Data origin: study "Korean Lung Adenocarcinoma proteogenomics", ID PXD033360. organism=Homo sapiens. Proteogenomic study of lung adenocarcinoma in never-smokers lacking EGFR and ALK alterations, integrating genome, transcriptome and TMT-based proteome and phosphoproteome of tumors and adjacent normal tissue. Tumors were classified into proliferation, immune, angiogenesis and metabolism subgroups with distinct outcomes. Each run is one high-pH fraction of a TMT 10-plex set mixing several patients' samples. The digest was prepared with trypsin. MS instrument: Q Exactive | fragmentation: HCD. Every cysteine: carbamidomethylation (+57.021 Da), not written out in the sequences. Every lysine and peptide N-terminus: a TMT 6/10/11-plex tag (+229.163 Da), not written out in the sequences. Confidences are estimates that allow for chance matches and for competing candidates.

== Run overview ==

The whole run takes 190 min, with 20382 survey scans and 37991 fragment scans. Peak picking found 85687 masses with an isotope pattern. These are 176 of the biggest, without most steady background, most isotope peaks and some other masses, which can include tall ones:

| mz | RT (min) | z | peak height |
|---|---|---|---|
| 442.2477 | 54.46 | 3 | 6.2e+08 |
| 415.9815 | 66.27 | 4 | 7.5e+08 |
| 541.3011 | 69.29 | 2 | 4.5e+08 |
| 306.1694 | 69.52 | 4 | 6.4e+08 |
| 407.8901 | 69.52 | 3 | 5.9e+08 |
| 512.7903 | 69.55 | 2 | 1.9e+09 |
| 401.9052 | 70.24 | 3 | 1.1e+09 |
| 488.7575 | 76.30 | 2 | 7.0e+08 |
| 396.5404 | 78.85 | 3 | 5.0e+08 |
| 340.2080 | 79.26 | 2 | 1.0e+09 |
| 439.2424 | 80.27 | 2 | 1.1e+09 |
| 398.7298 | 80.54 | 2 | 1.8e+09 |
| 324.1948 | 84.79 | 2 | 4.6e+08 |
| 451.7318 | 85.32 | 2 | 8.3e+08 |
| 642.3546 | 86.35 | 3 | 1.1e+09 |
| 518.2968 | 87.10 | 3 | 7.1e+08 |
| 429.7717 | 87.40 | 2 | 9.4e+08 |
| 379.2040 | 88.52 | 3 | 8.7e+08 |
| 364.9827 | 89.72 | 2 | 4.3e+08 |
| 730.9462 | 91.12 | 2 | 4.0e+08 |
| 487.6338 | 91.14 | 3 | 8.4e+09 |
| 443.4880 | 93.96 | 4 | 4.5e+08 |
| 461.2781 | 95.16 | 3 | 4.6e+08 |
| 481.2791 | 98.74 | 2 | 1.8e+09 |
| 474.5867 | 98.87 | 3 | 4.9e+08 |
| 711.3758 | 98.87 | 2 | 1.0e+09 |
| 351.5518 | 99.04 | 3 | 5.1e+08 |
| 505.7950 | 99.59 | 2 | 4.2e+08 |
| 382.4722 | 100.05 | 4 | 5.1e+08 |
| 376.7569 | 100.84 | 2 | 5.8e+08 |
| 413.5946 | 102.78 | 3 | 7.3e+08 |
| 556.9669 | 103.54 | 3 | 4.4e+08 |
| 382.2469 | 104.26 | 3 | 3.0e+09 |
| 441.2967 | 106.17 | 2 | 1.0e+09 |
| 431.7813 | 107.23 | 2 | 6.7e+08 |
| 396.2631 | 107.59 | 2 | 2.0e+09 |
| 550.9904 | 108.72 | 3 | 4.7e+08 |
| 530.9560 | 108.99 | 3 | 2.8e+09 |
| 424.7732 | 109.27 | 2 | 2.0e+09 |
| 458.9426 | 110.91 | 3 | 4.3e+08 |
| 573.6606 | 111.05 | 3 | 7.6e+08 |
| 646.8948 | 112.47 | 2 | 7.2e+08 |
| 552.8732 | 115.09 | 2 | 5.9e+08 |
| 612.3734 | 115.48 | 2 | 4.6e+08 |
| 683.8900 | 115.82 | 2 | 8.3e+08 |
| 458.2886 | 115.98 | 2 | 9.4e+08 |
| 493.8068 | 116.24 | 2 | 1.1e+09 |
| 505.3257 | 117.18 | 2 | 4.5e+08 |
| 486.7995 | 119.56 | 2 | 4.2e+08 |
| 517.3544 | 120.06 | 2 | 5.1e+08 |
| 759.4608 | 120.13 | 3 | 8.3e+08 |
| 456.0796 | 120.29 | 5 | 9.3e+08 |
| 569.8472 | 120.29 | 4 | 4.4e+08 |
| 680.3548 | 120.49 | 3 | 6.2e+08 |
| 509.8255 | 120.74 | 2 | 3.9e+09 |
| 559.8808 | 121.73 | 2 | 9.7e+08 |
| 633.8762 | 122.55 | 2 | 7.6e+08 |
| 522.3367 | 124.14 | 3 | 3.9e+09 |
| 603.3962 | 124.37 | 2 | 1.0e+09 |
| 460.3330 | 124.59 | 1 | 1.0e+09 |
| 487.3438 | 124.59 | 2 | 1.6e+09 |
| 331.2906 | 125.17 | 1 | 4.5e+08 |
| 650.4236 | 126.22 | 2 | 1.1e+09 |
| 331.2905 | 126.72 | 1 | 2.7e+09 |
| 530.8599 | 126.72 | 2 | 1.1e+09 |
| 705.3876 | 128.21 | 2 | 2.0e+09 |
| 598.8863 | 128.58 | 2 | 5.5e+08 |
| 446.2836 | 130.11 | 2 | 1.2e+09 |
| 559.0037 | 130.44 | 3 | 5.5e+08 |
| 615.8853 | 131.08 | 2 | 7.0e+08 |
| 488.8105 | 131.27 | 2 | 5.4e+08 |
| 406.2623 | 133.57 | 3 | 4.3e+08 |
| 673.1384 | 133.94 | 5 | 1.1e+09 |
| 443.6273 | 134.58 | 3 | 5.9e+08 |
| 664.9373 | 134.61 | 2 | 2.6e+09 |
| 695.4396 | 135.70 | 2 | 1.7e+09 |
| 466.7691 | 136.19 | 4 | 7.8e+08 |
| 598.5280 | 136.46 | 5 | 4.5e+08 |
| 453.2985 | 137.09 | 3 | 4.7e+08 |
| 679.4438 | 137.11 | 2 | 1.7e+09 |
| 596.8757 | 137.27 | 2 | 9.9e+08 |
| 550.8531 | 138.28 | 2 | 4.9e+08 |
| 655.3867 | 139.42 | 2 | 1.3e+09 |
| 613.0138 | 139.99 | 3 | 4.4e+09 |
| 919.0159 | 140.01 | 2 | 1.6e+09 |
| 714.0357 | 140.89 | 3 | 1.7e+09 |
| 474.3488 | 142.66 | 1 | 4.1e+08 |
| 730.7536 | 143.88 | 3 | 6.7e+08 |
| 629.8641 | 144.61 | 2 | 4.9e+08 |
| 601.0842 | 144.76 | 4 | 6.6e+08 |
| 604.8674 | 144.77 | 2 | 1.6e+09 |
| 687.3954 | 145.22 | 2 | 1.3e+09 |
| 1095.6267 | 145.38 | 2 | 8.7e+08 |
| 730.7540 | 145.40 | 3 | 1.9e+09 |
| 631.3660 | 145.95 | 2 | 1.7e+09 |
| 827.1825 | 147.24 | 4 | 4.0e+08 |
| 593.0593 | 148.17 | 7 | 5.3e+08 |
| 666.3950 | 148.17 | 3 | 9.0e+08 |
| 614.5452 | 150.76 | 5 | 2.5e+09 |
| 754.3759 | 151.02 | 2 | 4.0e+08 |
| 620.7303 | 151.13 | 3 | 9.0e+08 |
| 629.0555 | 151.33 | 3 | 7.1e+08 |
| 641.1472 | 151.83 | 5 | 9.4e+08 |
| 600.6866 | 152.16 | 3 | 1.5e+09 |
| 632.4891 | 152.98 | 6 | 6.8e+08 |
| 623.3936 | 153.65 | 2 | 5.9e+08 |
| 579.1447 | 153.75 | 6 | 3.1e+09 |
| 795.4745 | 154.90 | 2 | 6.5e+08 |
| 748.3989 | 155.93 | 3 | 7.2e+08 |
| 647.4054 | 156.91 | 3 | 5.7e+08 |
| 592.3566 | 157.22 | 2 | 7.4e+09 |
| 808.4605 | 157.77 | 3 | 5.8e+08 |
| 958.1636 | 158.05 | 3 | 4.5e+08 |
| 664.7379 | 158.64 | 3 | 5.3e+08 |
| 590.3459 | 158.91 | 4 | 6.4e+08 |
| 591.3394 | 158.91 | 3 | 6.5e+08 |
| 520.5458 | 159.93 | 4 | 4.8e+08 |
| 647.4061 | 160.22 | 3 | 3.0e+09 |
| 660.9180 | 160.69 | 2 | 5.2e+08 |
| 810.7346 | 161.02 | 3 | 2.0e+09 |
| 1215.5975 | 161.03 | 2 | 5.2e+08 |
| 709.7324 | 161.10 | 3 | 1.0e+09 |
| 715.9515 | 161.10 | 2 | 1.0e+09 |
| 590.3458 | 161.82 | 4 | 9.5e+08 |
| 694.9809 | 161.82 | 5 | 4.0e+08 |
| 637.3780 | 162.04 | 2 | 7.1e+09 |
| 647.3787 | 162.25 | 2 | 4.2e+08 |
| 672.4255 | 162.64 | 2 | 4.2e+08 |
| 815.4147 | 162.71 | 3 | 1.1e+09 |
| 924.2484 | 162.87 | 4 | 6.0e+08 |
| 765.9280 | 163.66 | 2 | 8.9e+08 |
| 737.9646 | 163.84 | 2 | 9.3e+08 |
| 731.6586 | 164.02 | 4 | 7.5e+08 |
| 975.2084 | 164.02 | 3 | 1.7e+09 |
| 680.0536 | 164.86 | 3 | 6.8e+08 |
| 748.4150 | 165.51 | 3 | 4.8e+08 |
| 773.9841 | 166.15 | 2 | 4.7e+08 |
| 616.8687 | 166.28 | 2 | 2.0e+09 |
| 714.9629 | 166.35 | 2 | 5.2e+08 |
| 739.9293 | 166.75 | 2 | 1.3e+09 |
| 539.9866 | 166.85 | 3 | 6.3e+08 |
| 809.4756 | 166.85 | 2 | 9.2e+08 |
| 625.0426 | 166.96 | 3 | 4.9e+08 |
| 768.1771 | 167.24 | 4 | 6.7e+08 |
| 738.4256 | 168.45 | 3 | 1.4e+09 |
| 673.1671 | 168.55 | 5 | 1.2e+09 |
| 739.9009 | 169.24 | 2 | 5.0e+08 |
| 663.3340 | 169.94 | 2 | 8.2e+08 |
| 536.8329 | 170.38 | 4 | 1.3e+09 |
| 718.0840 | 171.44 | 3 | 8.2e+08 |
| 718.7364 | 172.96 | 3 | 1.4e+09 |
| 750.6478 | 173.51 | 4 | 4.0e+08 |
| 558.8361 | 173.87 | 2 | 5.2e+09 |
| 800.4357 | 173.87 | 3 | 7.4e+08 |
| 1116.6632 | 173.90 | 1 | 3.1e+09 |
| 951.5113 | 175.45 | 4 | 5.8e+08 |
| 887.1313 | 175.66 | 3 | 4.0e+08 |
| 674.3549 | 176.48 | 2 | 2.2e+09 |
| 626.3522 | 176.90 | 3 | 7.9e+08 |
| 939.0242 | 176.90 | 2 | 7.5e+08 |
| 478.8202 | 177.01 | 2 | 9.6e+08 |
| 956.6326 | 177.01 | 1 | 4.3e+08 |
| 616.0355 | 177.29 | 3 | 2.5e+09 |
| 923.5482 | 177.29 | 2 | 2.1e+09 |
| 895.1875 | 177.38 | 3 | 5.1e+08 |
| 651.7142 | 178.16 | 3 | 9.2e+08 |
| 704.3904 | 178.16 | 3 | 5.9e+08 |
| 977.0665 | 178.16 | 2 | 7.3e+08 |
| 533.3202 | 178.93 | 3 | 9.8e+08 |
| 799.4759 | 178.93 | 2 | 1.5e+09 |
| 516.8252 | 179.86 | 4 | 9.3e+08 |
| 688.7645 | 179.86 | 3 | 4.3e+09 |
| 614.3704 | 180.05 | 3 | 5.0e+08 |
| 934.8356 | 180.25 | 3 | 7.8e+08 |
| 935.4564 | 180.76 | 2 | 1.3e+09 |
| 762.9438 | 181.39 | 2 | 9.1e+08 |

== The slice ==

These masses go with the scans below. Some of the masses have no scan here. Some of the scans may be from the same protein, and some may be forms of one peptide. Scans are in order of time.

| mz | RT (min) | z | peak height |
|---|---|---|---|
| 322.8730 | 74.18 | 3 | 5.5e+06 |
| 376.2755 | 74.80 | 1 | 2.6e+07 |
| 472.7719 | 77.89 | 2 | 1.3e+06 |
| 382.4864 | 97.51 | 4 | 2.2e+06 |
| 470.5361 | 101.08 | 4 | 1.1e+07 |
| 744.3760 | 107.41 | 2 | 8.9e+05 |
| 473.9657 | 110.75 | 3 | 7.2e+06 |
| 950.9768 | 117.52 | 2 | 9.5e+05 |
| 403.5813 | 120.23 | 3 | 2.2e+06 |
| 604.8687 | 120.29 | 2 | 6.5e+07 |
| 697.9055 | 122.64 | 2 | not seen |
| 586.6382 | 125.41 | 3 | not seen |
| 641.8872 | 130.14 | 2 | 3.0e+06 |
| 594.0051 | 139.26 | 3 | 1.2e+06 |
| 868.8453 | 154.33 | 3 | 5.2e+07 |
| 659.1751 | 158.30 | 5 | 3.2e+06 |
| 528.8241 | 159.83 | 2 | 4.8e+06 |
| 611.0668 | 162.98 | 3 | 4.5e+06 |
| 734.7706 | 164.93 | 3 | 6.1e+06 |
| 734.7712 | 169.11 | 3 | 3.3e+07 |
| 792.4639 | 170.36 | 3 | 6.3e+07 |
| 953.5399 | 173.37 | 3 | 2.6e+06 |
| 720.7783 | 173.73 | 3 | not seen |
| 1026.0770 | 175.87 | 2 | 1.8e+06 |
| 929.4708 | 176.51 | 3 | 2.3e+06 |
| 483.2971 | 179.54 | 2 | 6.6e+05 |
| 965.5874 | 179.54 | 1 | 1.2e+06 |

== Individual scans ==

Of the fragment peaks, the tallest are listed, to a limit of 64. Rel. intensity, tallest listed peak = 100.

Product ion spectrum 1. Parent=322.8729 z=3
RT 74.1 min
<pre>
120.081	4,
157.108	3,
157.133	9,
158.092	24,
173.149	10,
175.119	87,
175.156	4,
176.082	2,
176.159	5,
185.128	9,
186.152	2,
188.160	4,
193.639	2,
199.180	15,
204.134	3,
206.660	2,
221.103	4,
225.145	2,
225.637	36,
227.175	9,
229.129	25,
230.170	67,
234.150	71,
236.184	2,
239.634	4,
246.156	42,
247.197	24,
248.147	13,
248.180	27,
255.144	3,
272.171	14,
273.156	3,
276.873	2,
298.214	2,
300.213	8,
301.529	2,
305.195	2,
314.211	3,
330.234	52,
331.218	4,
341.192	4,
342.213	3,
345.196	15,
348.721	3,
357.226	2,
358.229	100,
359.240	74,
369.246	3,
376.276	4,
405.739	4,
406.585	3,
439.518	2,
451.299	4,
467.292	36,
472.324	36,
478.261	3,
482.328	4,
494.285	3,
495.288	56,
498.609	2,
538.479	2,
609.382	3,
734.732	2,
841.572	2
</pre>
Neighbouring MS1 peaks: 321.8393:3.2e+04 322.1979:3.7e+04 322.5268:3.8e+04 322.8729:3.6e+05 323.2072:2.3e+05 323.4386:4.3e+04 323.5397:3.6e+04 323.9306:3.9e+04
Matched peaks:
175.119  y1
359.240  y3
472.324  y4
609.382  y5
305.195  y5^2
358.229  b2
495.288  b3
248.147  b3^2
157.108  y1-18
158.092  y1-17
342.213  y3-17
330.234  a2
467.292  a3
157.133  LA-28 internal
185.128  LA internal
298.214  LAL internal
230.170  whole tag
Match: GAHLALR
How sure: more likely than not
Also possible: GAHLLAR [less likely]
The peaks leave doubt about the order of one residue pair.

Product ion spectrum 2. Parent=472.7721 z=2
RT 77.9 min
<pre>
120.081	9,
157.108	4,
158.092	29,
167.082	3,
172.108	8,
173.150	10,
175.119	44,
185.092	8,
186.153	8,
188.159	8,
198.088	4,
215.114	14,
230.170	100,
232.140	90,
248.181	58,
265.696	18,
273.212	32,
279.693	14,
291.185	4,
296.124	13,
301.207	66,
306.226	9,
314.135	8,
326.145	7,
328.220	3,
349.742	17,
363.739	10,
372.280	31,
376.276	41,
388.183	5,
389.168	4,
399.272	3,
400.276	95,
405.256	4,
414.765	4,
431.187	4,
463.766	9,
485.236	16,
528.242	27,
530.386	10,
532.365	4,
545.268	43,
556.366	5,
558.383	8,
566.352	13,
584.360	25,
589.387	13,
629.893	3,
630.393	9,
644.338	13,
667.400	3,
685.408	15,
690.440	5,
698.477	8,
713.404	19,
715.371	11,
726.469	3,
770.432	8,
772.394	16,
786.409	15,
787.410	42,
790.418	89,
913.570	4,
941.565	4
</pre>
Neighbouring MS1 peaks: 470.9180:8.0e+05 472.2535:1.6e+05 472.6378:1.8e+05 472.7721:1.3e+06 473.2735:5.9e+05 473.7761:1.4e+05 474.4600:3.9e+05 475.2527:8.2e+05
Matched peaks:
175.119  y1
232.140  y2
545.268  y5
644.338  y6
301.207  b1
400.276  b2
584.360  b4
713.404  b5
770.432  b6
157.108  y1-18
158.092  y1-17
215.114  y2-17
431.187  y4-17
528.242  y5-17
566.352  b4-18
273.212  a1
372.280  a2
556.366  a4
685.408  a5
463.766  parent-18^2
167.082  PS-18 internal
185.092  PS internal
296.124  PSE-18 internal
314.135  PSE internal
230.170  whole tag
Match: AVPSEGR
How sure: highly likely

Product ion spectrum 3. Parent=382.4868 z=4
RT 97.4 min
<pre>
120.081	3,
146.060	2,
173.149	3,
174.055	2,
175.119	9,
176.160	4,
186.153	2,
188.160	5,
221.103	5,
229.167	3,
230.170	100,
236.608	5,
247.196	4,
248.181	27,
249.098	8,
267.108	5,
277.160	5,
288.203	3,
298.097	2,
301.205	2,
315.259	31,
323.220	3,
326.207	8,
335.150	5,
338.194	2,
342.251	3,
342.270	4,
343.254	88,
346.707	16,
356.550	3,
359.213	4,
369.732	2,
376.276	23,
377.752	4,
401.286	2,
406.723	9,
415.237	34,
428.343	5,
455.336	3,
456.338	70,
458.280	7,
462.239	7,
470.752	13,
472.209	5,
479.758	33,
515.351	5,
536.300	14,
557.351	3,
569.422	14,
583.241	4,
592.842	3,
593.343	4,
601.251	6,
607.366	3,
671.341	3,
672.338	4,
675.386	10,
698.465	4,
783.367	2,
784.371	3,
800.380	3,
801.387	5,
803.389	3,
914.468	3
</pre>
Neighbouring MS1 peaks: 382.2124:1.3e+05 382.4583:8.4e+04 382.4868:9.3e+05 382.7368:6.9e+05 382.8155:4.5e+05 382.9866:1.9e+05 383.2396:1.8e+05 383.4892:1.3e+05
Matched peaks:
376.276  y1
346.707  y3^2
415.237  y4^2
277.160  y4^3
479.758  y5^2
536.300  y6^2
592.842  y7^2
343.254  b1
456.338  b2
569.422  b3
698.465  b4
515.351  y2-17
675.386  y3-17
338.194  y3-17^2
406.723  y4-17^2
470.752  y5-18^2
315.259  a1
428.343  a2
249.098  EH-18 internal
267.108  EH internal
298.097  HC internal
583.241  EHCR internal
230.170  whole tag
Match: LLLEHCRK
How sure: about even
Also possible: ILLEHCRK [about even]
Leucine and isoleucine cannot be told apart here.

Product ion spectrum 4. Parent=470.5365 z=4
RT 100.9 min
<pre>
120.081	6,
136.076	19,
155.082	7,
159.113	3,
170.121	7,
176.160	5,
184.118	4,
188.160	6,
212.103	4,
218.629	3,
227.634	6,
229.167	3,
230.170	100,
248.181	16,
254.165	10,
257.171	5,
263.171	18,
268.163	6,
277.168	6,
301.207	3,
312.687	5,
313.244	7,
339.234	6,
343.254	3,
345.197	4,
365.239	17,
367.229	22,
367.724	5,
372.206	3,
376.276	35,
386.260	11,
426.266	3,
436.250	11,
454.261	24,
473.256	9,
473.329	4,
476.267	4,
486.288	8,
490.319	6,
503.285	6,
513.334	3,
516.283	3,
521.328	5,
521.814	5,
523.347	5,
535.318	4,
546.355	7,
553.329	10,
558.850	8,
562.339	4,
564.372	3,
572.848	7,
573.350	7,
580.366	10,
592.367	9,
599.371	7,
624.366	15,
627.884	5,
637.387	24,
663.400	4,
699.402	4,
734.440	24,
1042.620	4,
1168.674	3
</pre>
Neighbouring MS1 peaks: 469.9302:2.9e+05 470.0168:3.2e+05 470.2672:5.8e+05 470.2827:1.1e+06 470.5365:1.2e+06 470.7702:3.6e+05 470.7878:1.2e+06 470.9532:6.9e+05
Matched peaks: none
Match: unknown

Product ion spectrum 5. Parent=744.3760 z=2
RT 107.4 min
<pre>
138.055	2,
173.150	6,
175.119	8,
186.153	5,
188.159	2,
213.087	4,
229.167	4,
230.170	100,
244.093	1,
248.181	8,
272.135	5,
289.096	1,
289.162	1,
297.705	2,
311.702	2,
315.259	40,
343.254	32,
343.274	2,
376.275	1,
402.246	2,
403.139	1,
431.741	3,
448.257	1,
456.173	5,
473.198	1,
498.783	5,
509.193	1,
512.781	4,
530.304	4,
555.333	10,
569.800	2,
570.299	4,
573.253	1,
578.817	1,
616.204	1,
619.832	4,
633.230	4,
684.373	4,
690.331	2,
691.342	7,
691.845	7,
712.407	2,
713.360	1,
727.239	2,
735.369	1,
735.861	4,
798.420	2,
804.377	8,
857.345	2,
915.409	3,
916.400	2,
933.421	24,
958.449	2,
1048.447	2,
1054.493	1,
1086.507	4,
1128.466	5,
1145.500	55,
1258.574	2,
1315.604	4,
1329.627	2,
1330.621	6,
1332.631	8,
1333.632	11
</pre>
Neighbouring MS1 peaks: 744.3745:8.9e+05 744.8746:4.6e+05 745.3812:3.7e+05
Matched peaks:
175.119  y1
289.162  y2
402.246  y3
530.304  y4
690.331  y5
804.377  y6
933.421  y7
1048.447  y8
1145.500  y9
573.253  y9^2
343.254  b1
555.333  b3
684.373  b4
798.420  b5
958.449  b6
1086.507  b7
272.135  y2-17
915.409  y7-18
916.400  y7-17
1128.466  y9-17
315.259  a1
735.369  parent-18^2
735.861  parent-17^2
213.087  PD internal
244.093  EN internal
289.096  CQ internal
403.139  NCQ internal
456.173  PDEN internal
616.204  PDENC internal
230.170  whole tag
Match: IPDENCQINR
How sure: almost certain

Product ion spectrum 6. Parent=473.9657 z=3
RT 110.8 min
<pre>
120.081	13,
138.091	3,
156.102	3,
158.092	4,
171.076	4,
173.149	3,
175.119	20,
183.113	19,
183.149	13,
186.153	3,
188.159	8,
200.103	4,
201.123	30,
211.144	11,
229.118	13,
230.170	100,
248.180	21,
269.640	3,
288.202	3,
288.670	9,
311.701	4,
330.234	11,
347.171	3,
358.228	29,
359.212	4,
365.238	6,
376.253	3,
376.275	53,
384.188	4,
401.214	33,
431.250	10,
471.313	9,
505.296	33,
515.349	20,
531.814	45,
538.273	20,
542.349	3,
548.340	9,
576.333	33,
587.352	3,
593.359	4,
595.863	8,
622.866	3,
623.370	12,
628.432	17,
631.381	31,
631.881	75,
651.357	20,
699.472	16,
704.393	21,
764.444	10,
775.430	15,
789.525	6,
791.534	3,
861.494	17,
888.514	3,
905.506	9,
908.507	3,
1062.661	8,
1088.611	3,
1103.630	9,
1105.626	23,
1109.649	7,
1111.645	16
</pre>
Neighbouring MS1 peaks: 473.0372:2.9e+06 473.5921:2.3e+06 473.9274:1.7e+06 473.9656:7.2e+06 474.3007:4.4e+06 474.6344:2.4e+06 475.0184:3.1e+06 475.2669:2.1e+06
Matched peaks:
376.275  y1
1062.661  y7
358.228  b1
505.296  b2
576.333  b3
704.393  b4
775.430  b5
888.514  b6
515.349  y2-17
628.432  y3-17
699.472  y4-17
330.234  a1
548.340  a3
347.171  FAQ internal
120.081  immonium F
230.170  whole tag
Match: QFAQALRK
How sure: almost certain

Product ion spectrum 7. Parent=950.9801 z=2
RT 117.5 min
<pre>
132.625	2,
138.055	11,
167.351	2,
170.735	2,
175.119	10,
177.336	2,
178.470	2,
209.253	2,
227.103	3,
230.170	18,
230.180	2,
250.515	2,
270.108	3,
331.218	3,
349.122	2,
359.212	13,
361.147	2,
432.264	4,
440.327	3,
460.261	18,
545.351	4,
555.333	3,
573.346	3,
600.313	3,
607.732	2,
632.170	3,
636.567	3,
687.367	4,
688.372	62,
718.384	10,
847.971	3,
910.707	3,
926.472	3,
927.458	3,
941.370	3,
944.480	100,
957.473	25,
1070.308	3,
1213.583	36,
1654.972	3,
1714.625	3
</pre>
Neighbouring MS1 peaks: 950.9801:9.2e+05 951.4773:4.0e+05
Matched peaks:
175.119  y1
718.384  y6
944.480  y8
1213.583  y11
359.212  b1
460.261  b2
573.346  b3
688.372  b4
957.473  b7
600.313  y5-17
926.472  y8-18
927.458  y8-17
555.333  b3-18
331.218  a1
432.264  a2
545.351  a3
227.103  PE internal
270.108  DPG internal
230.170  whole tag
Match: ETLDPGDPETNNTIR
How sure: highly likely

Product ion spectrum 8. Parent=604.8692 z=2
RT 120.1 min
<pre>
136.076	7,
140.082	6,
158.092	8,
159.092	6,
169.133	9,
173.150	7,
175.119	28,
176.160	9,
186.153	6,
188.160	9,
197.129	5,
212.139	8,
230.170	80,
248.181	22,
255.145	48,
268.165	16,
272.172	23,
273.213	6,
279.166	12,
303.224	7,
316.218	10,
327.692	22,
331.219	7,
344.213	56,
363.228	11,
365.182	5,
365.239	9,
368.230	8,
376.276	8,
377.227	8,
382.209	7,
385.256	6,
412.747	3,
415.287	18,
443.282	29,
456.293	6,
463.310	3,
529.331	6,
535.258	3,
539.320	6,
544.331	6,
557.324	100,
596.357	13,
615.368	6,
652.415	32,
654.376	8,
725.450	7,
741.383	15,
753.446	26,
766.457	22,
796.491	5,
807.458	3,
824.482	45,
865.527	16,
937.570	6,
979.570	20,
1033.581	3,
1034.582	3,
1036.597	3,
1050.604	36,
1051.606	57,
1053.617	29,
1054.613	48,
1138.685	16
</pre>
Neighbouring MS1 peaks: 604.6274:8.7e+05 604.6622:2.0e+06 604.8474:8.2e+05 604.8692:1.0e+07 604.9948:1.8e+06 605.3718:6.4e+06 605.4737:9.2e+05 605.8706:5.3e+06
Matched peaks:
175.119  y1
272.172  y2
385.256  y3
456.293  y4
652.415  y6
766.457  y7
865.527  y8
344.213  b1
443.282  b2
557.324  b3
654.376  b4
753.446  b5
824.482  b6
937.570  b7
158.092  y1-17
255.145  y2-17
368.230  y3-17
807.458  b6-17
316.218  a1
415.287  a2
529.331  a3
725.450  a5
796.491  a6
596.357  parent-17^2
169.133  PV-28 internal
197.129  PV internal
268.165  PVA internal
382.209  NPVA internal
230.170  whole tag
Match: NVNPVALPR
How sure: almost certain

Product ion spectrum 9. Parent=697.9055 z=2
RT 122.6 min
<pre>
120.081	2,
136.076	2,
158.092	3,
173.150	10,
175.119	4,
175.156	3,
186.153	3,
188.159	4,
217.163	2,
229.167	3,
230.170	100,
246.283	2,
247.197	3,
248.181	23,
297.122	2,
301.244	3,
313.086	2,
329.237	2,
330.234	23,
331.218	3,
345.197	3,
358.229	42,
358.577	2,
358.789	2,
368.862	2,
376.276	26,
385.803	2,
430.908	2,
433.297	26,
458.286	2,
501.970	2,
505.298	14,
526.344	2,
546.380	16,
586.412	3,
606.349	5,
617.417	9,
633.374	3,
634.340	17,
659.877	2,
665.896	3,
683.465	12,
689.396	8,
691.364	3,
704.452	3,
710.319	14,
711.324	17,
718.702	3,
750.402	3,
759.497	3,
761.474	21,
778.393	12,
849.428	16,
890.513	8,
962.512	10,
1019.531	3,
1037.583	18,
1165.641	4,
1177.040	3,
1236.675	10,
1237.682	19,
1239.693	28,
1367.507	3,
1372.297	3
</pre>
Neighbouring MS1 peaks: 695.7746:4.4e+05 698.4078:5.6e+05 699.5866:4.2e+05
Matched peaks:
376.276  y1
433.297  y2
546.380  y3
617.417  y4
704.452  y5
761.474  y6
890.513  y7
1037.583  y8
358.229  b1
505.298  b2
634.340  b3
691.364  b4
778.393  b5
849.428  b6
962.512  b7
1019.531  b8
330.234  a1
606.349  a3
750.402  a5
689.396  parent-17^2
120.081  immonium F
230.170  whole tag
Match: QFEGSALGK
How sure: almost certain

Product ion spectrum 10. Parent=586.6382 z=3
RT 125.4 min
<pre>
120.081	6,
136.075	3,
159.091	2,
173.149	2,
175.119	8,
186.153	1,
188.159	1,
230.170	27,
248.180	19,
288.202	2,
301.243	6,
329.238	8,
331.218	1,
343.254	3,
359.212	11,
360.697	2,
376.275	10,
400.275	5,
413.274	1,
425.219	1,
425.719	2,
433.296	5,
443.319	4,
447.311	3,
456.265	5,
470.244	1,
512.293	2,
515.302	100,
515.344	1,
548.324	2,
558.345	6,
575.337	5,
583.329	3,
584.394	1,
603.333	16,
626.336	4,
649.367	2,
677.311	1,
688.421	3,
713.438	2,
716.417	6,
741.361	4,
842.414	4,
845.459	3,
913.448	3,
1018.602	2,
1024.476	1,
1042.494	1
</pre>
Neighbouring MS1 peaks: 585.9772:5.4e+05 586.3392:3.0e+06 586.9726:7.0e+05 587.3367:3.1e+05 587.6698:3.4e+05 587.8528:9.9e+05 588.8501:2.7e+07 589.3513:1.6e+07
Matched peaks:
175.119  y1
288.202  y2
512.293  y4
626.336  y5
741.361  y6
842.414  y7
913.448  y8
1042.494  y9
359.212  b1
456.265  b2
603.333  b3
716.417  b4
845.459  b5
1024.476  y9-18
331.218  a1
575.337  a3
688.421  a4
120.081  immonium F
230.170  whole tag
Match: EPFLEATDNSHLR
How sure: almost certain

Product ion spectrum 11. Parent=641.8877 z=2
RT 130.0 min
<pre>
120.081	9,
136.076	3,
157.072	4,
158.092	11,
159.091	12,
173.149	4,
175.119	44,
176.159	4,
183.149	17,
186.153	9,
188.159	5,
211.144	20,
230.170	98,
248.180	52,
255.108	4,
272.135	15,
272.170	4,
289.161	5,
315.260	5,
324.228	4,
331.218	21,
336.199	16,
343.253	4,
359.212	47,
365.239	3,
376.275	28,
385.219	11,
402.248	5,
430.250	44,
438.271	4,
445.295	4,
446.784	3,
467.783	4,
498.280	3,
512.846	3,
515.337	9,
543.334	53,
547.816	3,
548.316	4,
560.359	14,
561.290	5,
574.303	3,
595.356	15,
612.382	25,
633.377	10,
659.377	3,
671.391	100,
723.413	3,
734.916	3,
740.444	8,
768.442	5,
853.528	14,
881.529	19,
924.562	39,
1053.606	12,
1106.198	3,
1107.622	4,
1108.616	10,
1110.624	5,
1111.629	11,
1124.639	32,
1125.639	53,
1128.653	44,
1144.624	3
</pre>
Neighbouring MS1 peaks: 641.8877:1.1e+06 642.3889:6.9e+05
Matched peaks:
175.119  y1
289.161  y2
402.248  y3
612.382  y5
740.444  y6
853.528  y7
924.562  y8
359.212  b1
430.250  b2
543.334  b3
671.391  b4
768.442  b5
881.529  b6
158.092  y1-17
272.135  y2-17
385.219  y3-17
595.356  y5-17
723.413  y6-17
331.218  a1
633.377  parent-17^2
183.149  PL-28 internal
211.144  PL internal
324.228  PLI internal
438.271  PLIN internal
230.170  whole tag
Match: EALQPLINR
How sure: almost certain

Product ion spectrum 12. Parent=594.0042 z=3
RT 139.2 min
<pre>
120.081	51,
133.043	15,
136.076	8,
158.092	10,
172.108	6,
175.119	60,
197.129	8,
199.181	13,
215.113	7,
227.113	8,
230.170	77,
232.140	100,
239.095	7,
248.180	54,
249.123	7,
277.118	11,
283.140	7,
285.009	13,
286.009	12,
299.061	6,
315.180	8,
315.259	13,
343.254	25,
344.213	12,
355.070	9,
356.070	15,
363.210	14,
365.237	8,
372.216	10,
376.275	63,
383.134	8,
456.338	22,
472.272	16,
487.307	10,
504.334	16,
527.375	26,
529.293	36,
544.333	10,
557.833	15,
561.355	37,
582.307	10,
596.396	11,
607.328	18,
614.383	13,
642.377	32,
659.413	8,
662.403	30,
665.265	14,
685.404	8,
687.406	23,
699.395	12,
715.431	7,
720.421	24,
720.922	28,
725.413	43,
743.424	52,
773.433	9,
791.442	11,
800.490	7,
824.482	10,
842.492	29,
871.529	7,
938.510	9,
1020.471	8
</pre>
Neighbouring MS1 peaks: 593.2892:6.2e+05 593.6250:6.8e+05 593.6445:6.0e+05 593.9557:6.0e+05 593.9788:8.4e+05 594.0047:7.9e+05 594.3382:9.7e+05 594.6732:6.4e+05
Matched peaks:
376.275  y1
504.334  y2
561.355  y3
662.403  y4
791.442  y5
938.510  y6
344.213  b1
472.272  b2
529.293  b3
642.377  b4
743.424  b5
842.492  b6
487.307  y2-17
544.333  y3-17
773.433  y5-18
725.413  b5-18
824.482  b6-18
614.383  a4
715.431  a5
120.081  immonium F
230.170  whole tag
Match: NQGLTVFETGQK
How sure: almost certain

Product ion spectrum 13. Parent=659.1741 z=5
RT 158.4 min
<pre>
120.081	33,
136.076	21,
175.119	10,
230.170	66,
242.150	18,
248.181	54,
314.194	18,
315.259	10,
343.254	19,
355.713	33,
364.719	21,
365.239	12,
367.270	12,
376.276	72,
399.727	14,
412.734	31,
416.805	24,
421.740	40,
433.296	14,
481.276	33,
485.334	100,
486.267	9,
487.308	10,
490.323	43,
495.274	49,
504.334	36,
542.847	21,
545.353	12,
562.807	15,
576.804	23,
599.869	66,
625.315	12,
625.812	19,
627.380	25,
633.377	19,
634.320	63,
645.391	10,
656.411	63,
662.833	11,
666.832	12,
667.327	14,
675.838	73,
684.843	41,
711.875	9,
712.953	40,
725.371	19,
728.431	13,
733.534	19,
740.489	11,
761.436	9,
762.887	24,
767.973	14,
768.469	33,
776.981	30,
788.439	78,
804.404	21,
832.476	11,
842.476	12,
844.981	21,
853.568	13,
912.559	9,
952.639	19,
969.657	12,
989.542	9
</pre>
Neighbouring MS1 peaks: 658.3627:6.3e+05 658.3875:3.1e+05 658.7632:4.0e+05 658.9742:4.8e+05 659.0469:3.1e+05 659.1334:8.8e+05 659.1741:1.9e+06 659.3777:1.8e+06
Matched peaks:
376.276  y1
733.534  y2
367.270  y2^2
416.805  y3^2
969.657  y4
485.334  y4^2
542.847  y5^2
599.869  y6^2
656.411  y7^2
712.953  y8^2
776.981  y9^2
912.559  y12^2
343.254  b1
490.323  b2
627.380  b3
314.194  b3^2
728.431  b4
364.719  b4^2
842.476  b5
421.740  b5^2
989.542  b6
495.274  b6^2
576.804  b7^2
634.320  b8^2
684.843  b9^2
762.887  b11^2
952.639  y4-17
767.973  y9-18^2
768.469  y9-17^2
355.713  b4-18^2
412.734  b5-18^2
486.267  b6-18^2
625.315  b8-18^2
625.812  b8-17^2
675.838  b9-18^2
725.371  b10-18^2
804.404  b12-18^2
315.259  a1
242.150  IQ internal
120.081  immonium F
136.076  immonium Y
230.170  whole tag
Match: LFHTNFYDTVGTIQLINDHVKK picked at isotope +1
How sure: almost certain

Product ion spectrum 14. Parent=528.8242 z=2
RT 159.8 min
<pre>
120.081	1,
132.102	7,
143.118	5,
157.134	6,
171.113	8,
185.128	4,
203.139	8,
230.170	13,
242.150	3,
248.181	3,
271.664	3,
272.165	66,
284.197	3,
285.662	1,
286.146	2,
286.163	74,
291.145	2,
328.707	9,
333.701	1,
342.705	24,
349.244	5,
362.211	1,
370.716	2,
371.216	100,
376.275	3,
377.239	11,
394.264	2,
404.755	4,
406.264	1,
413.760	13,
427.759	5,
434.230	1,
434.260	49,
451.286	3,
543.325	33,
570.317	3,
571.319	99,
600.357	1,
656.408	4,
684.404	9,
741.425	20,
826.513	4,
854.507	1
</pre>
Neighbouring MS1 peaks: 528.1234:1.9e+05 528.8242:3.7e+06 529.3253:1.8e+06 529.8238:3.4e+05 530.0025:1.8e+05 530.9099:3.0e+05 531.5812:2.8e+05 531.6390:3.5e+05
Matched peaks:
132.102  y1
203.139  y2
377.239  b1
434.260  b2
571.319  b3
684.404  b4
342.705  b4^2
741.425  b5
371.216  b5^2
854.507  b6
427.759  b6^2
185.128  y2-18
333.701  b4-18^2
362.211  b5-18^2
349.244  a1
406.264  a2
543.325  a3
656.408  a4
826.513  a6
143.118  LG-28 internal
171.113  LG internal
242.150  GLA internal
284.197  LGL internal
120.081  immonium F
230.170  whole tag
Match: FGHLGLAI
How sure: almost certain

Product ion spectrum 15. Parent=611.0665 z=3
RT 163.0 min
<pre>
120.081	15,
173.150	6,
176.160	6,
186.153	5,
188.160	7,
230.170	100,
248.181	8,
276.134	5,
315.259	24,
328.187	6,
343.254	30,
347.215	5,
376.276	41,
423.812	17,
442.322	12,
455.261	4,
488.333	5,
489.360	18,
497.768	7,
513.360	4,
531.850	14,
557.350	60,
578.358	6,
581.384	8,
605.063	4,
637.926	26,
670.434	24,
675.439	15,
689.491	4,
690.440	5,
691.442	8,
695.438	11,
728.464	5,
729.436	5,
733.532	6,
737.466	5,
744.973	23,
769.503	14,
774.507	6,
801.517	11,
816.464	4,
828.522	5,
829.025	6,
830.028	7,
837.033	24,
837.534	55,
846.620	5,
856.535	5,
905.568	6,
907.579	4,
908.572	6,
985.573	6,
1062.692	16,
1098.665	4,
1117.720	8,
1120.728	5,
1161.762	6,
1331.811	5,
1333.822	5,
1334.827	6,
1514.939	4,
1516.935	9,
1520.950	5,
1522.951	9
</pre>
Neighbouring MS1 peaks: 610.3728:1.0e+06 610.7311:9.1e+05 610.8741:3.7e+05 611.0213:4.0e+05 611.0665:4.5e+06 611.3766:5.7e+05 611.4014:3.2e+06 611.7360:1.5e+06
Matched peaks:
376.276  y1
733.532  y2
846.620  y3
423.812  y3^2
488.333  y4^2
1062.692  y5
531.850  y5^2
1161.762  y6
581.384  y6^2
637.926  y7^2
695.438  y8^2
744.973  y9^2
343.254  b1
442.322  b2
557.350  b3
670.434  b4
769.503  b5
856.535  b6
985.573  b7
1098.665  b8
728.464  b9^2
315.259  a1
605.063  parent-18^3
328.187  VDL internal
230.170  whole tag
Match: IVDLVSELKK
How sure: almost certain

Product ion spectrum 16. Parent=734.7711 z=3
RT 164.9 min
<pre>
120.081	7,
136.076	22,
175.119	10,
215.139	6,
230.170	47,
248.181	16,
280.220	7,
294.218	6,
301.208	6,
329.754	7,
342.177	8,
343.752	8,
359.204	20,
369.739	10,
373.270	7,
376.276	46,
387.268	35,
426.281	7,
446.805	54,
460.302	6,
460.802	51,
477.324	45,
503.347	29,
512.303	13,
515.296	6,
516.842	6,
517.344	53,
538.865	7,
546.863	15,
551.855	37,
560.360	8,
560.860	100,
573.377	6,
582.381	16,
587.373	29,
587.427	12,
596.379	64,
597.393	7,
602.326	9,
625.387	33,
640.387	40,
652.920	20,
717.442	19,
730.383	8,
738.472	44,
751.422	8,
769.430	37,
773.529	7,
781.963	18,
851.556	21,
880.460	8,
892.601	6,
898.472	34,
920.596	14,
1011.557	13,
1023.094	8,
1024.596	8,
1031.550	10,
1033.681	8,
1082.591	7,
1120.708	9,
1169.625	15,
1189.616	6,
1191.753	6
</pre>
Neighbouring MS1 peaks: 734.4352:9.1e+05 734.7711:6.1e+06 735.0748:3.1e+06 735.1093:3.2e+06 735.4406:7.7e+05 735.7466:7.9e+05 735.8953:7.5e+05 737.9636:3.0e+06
Matched peaks:
376.276  y1
477.324  y2
640.387  y3
769.430  y4
898.472  y5
1011.557  y6
1082.591  y7
1169.625  y8
587.427  b1
294.218  b1^2
343.752  b2^2
773.529  b3
387.268  b3^2
920.596  b4
460.802  b4^2
1033.681  b5
517.344  b5^2
1120.708  b6
560.860  b6^2
1191.753  b7
596.379  b7^2
652.920  b8^2
717.442  b9^2
781.963  b10^2
751.422  y4-18
880.460  y5-18
551.855  b6-18^2
587.373  b7-18^2
892.601  a4
120.081  immonium F
136.076  immonium Y
230.170  whole tag
Match: KVSFLSALEEYTK
How sure: almost certain

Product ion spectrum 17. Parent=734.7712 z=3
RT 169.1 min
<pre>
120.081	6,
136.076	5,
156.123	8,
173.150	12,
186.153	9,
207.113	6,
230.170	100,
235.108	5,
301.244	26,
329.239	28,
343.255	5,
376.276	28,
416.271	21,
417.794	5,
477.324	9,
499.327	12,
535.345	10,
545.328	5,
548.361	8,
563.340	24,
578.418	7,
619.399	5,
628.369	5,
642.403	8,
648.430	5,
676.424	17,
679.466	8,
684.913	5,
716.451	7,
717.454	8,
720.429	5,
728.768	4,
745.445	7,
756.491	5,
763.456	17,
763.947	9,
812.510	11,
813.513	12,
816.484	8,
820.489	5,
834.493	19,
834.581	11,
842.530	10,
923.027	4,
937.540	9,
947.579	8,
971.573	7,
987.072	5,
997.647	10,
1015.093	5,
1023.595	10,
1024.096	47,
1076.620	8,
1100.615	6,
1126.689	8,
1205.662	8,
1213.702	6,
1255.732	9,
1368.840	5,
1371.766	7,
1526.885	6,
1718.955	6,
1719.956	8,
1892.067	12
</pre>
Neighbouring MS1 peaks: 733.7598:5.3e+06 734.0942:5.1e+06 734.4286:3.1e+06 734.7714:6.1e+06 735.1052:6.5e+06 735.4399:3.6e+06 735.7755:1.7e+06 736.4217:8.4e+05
Matched peaks:
376.276  y1
834.581  y3
417.794  y3^2
997.647  y4
499.327  y4^2
1126.689  y5
1255.732  y6
628.369  y6^2
684.913  y7^2
720.429  y8^2
1526.885  y9
763.947  y9^2
820.489  y10^2
937.540  y12^2
329.239  b1
416.271  b2
563.340  b3
676.424  b4
763.456  b5
834.493  b6
947.579  b7
1076.620  b8
1205.662  b9
545.328  b3-18
745.445  b5-18
816.484  b6-18
301.244  a1
535.345  a3
648.430  a4
728.768  parent-18^3
207.113  SF-28 internal
235.108  SF internal
120.081  immonium F
136.076  immonium Y
230.170  whole tag
Match: VSFLSALEEYTKK
How sure: almost certain

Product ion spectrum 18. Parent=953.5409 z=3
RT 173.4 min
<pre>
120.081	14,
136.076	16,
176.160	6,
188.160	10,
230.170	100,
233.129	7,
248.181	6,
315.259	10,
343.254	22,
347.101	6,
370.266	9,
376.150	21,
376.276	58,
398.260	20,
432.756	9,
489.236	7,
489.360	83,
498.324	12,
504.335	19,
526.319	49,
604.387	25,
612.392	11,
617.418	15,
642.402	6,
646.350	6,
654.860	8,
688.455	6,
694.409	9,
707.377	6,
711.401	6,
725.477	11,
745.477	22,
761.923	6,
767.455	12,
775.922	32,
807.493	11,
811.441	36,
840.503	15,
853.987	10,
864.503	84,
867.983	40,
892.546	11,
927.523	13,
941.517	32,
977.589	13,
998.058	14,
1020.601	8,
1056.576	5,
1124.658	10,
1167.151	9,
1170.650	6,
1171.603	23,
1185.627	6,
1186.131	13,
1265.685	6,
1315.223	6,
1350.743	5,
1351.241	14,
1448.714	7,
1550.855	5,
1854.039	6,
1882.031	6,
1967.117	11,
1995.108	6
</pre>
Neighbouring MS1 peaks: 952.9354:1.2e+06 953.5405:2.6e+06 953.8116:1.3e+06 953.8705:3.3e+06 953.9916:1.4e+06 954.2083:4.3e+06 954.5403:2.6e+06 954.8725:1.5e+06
Matched peaks: none
Match: no reliable match

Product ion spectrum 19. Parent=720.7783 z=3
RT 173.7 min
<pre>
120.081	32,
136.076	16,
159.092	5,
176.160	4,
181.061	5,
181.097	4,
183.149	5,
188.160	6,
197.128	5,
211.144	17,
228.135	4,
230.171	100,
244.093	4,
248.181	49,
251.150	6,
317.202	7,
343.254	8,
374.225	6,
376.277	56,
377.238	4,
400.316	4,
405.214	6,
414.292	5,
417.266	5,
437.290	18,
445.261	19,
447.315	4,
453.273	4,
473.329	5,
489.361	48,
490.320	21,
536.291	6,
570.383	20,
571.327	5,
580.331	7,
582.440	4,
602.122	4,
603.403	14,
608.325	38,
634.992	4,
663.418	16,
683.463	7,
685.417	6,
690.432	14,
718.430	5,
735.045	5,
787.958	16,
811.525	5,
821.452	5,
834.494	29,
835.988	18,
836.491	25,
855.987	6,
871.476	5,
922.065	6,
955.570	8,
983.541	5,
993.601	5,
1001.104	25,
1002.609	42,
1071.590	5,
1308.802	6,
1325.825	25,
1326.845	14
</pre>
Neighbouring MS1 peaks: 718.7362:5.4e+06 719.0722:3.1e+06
Matched peaks:
376.277  y1
489.361  y2
437.290  y5^2
1002.609  y6
1325.825  y9
663.418  y9^2
922.065  y14^2
317.202  b1
374.225  b2
445.261  b3
608.325  b4
834.494  b6
835.988  b13^2
1308.802  y9-17
417.266  a3
580.331  a4
405.214  GAYL internal
453.273  PLLE internal
136.076  immonium Y
230.171  whole tag
836.491  b13^2 isotope
Match: SGAYLIPLLERLDLK picked at isotope +1
How sure: almost certain

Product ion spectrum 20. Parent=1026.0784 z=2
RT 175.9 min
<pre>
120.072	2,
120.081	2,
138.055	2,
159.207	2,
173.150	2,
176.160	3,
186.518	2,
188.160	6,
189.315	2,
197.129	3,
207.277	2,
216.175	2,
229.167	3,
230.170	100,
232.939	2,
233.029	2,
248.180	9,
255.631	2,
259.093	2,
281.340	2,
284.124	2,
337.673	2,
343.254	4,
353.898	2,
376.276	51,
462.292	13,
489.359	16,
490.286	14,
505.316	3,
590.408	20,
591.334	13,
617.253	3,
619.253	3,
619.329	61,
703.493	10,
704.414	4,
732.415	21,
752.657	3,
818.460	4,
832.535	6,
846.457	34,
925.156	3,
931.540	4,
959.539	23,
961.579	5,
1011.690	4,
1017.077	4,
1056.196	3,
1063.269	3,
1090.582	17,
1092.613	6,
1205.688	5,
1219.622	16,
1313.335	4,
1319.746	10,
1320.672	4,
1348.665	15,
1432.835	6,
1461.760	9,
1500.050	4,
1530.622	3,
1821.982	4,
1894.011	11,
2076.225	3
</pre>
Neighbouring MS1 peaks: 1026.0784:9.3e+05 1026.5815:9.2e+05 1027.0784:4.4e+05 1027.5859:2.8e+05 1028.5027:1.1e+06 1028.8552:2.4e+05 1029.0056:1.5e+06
Matched peaks:
376.276  y1
489.359  y2
590.408  y3
703.493  y4
832.535  y5
961.579  y6
1092.613  y7
1319.746  y9
1432.835  y10
490.286  b2
619.329  b3
732.415  b4
846.457  b5
959.539  b6
1090.582  b7
1219.622  b8
1348.665  b9
1461.760  b10
462.292  a2
591.334  a3
704.414  a4
818.460  a5
931.540  a6
1320.672  a9
1017.077  parent-18^2
259.093  EE internal
230.170  whole tag
Match: PYEINLMEELTLK
How sure: almost certain

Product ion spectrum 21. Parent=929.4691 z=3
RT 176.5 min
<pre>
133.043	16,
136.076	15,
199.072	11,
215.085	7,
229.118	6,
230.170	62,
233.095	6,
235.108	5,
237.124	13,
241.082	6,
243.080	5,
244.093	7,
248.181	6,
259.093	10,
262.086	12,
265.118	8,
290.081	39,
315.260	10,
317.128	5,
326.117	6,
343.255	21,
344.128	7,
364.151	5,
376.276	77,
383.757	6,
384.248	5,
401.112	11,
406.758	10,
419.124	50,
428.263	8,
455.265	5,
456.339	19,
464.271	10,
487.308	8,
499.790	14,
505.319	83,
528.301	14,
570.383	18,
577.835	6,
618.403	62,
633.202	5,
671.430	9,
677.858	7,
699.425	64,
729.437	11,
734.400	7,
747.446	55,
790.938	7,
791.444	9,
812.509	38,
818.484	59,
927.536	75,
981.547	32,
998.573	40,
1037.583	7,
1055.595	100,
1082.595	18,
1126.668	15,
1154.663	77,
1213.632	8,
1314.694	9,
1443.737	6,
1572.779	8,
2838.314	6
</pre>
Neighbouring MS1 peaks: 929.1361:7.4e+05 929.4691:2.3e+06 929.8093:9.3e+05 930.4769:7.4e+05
Matched peaks:
376.276  y1
505.319  y2
618.403  y3
747.446  y4
818.484  y5
981.547  y6
1082.595  y7
1213.632  y8
343.255  b1
456.339  b2
570.383  b3
699.425  b4
812.509  b5
927.536  b6
998.573  b7
1055.595  b8
1154.663  b9
1314.694  b10
1443.737  b11
1572.779  b12
487.308  y2-18
729.437  y4-18
1037.583  b8-18
315.260  a1
671.430  a4
1126.668  a9
215.085  MT-18 internal
229.118  ID internal
233.095  MT internal
235.108  YA internal
237.124  TY-28 internal
241.082  EE-18 internal
244.093  NE internal
259.093  EE internal
262.086  CE-28 internal
265.118  TY internal
290.081  CE internal
317.128  GVC internal
364.151  YAE internal
401.112  CEE-18 internal
419.124  CEE internal
133.043  immonium C(cam)
136.076  immonium Y
230.170  whole tag
Match: ILNEIDAGVCEEMTYAEIEK picked at isotope +1
How sure: almost certain

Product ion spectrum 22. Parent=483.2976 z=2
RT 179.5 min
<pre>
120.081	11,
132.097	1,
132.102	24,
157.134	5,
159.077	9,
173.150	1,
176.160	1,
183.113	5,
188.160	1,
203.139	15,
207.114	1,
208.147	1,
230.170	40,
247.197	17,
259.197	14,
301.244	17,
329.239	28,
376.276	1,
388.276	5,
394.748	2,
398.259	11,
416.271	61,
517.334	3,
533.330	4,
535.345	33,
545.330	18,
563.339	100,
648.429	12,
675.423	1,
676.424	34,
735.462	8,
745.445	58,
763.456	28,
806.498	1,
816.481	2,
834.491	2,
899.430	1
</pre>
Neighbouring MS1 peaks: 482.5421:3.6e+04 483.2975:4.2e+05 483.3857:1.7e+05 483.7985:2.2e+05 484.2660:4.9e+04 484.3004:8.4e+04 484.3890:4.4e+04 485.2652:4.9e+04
Compared with scan 17, this peptide measures about 1236.71 Da lighter. Recurring here: scan 17's b1, b2, b3, b4, b5 and b6.
Matched peaks:
132.102  y1
203.139  y2
329.239  b1
416.271  b2
563.339  b3
676.424  b4
763.456  b5
834.491  b6
398.259  b2-18
545.330  b3-18
745.445  b5-18
816.481  b6-18
301.244  a1
388.276  a2
535.345  a3
648.429  a4
735.462  a5
806.498  a6
159.077  SA internal
120.081  immonium F
230.170  whole tag
Match: VSFLSAL
How sure: almost certain

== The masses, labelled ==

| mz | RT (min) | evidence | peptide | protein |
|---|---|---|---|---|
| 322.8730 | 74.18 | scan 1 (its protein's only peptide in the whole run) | GAHLALR (uncertain) | MON1A, if the peptide is right (rests on one peptide) |
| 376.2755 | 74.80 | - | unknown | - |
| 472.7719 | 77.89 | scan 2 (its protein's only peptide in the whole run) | AVPSEGR | PALM3 (rests on one peptide) |
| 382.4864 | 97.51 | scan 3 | LLLEHCRK (I or L uncertain) | DOCK1 (or a close relative) |
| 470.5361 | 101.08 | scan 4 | unknown | - |
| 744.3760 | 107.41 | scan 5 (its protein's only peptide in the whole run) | IPDENCQINR | GPNMB (rests on one peptide) |
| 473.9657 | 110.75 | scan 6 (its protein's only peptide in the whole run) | QFAQALRK | PFKFB2 (rests on one peptide) |
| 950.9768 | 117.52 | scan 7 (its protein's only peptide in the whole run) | ETLDPGDPETNNTIR | PRPF39 (rests on one peptide) |
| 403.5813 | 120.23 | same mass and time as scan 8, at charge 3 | NVNPVALPR | CTSG |
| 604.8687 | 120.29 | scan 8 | NVNPVALPR | CTSG |
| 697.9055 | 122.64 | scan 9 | QFEGSALGK | APOA1 |
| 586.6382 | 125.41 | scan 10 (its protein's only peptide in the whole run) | EPFLEATDNSHLR | SQLE (rests on one peptide) |
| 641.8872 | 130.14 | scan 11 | EALQPLINR | DOCK7 |
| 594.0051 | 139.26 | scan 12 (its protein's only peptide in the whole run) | NQGLTVFETGQK | CDC40 (rests on one peptide) |
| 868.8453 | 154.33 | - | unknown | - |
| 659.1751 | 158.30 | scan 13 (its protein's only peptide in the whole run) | LFHTNFYDTVGTIQLINDHVKK picked at isotope +1 | SERPINA4 (rests on one peptide) |
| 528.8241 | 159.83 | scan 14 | FGHLGLAI | DDX6 |
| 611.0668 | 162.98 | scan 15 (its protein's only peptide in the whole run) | IVDLVSELKK | SERPINA4 (rests on one peptide) |
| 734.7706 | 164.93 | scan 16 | KVSFLSALEEYTK | APOA1 |
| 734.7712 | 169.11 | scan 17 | VSFLSALEEYTKK | APOA1 |
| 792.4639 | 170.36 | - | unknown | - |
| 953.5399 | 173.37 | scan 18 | unknown | - |
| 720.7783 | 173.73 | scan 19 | SGAYLIPLLERLDLK picked at isotope +1 | DDX6 |
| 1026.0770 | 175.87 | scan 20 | PYEINLMEELTLK | DDX6 |
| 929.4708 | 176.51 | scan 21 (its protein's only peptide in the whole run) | ILNEIDAGVCEEMTYAEIEK picked at isotope +1 | PFKFB2 (rests on one peptide) |
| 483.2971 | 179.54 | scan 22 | VSFLSAL | APOA1 |
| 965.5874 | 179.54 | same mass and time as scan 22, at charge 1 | VSFLSAL | APOA1 |

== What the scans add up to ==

- Scans 6 and 21: 2 peptides of 6-phosphofructo-2-kinase/fructose-2,6-bisphosphatase 2 (PFKFB2, O60825). These scans cover residues 280-287 and 323-342 of its 505 residues.
- Scans 9, 16, 17 and 22: 4 peptides of Apolipoprotein A-I (APOA1, P02647). These scans cover residues 56-64 and 250-263 of its 267 residues.
- Scans 13 and 15: 2 peptides of Kallistatin (SERPINA4, P29622). These scans cover residues 167-188 and 194-203 of its 427 residues.
- Scans 14, 19 and 20: 3 peptides of Probable ATP-dependent RNA helicase DDX6 (DDX6, P26196). These scans cover residues 147-161, 295-307 and 428-435 of its 483 residues.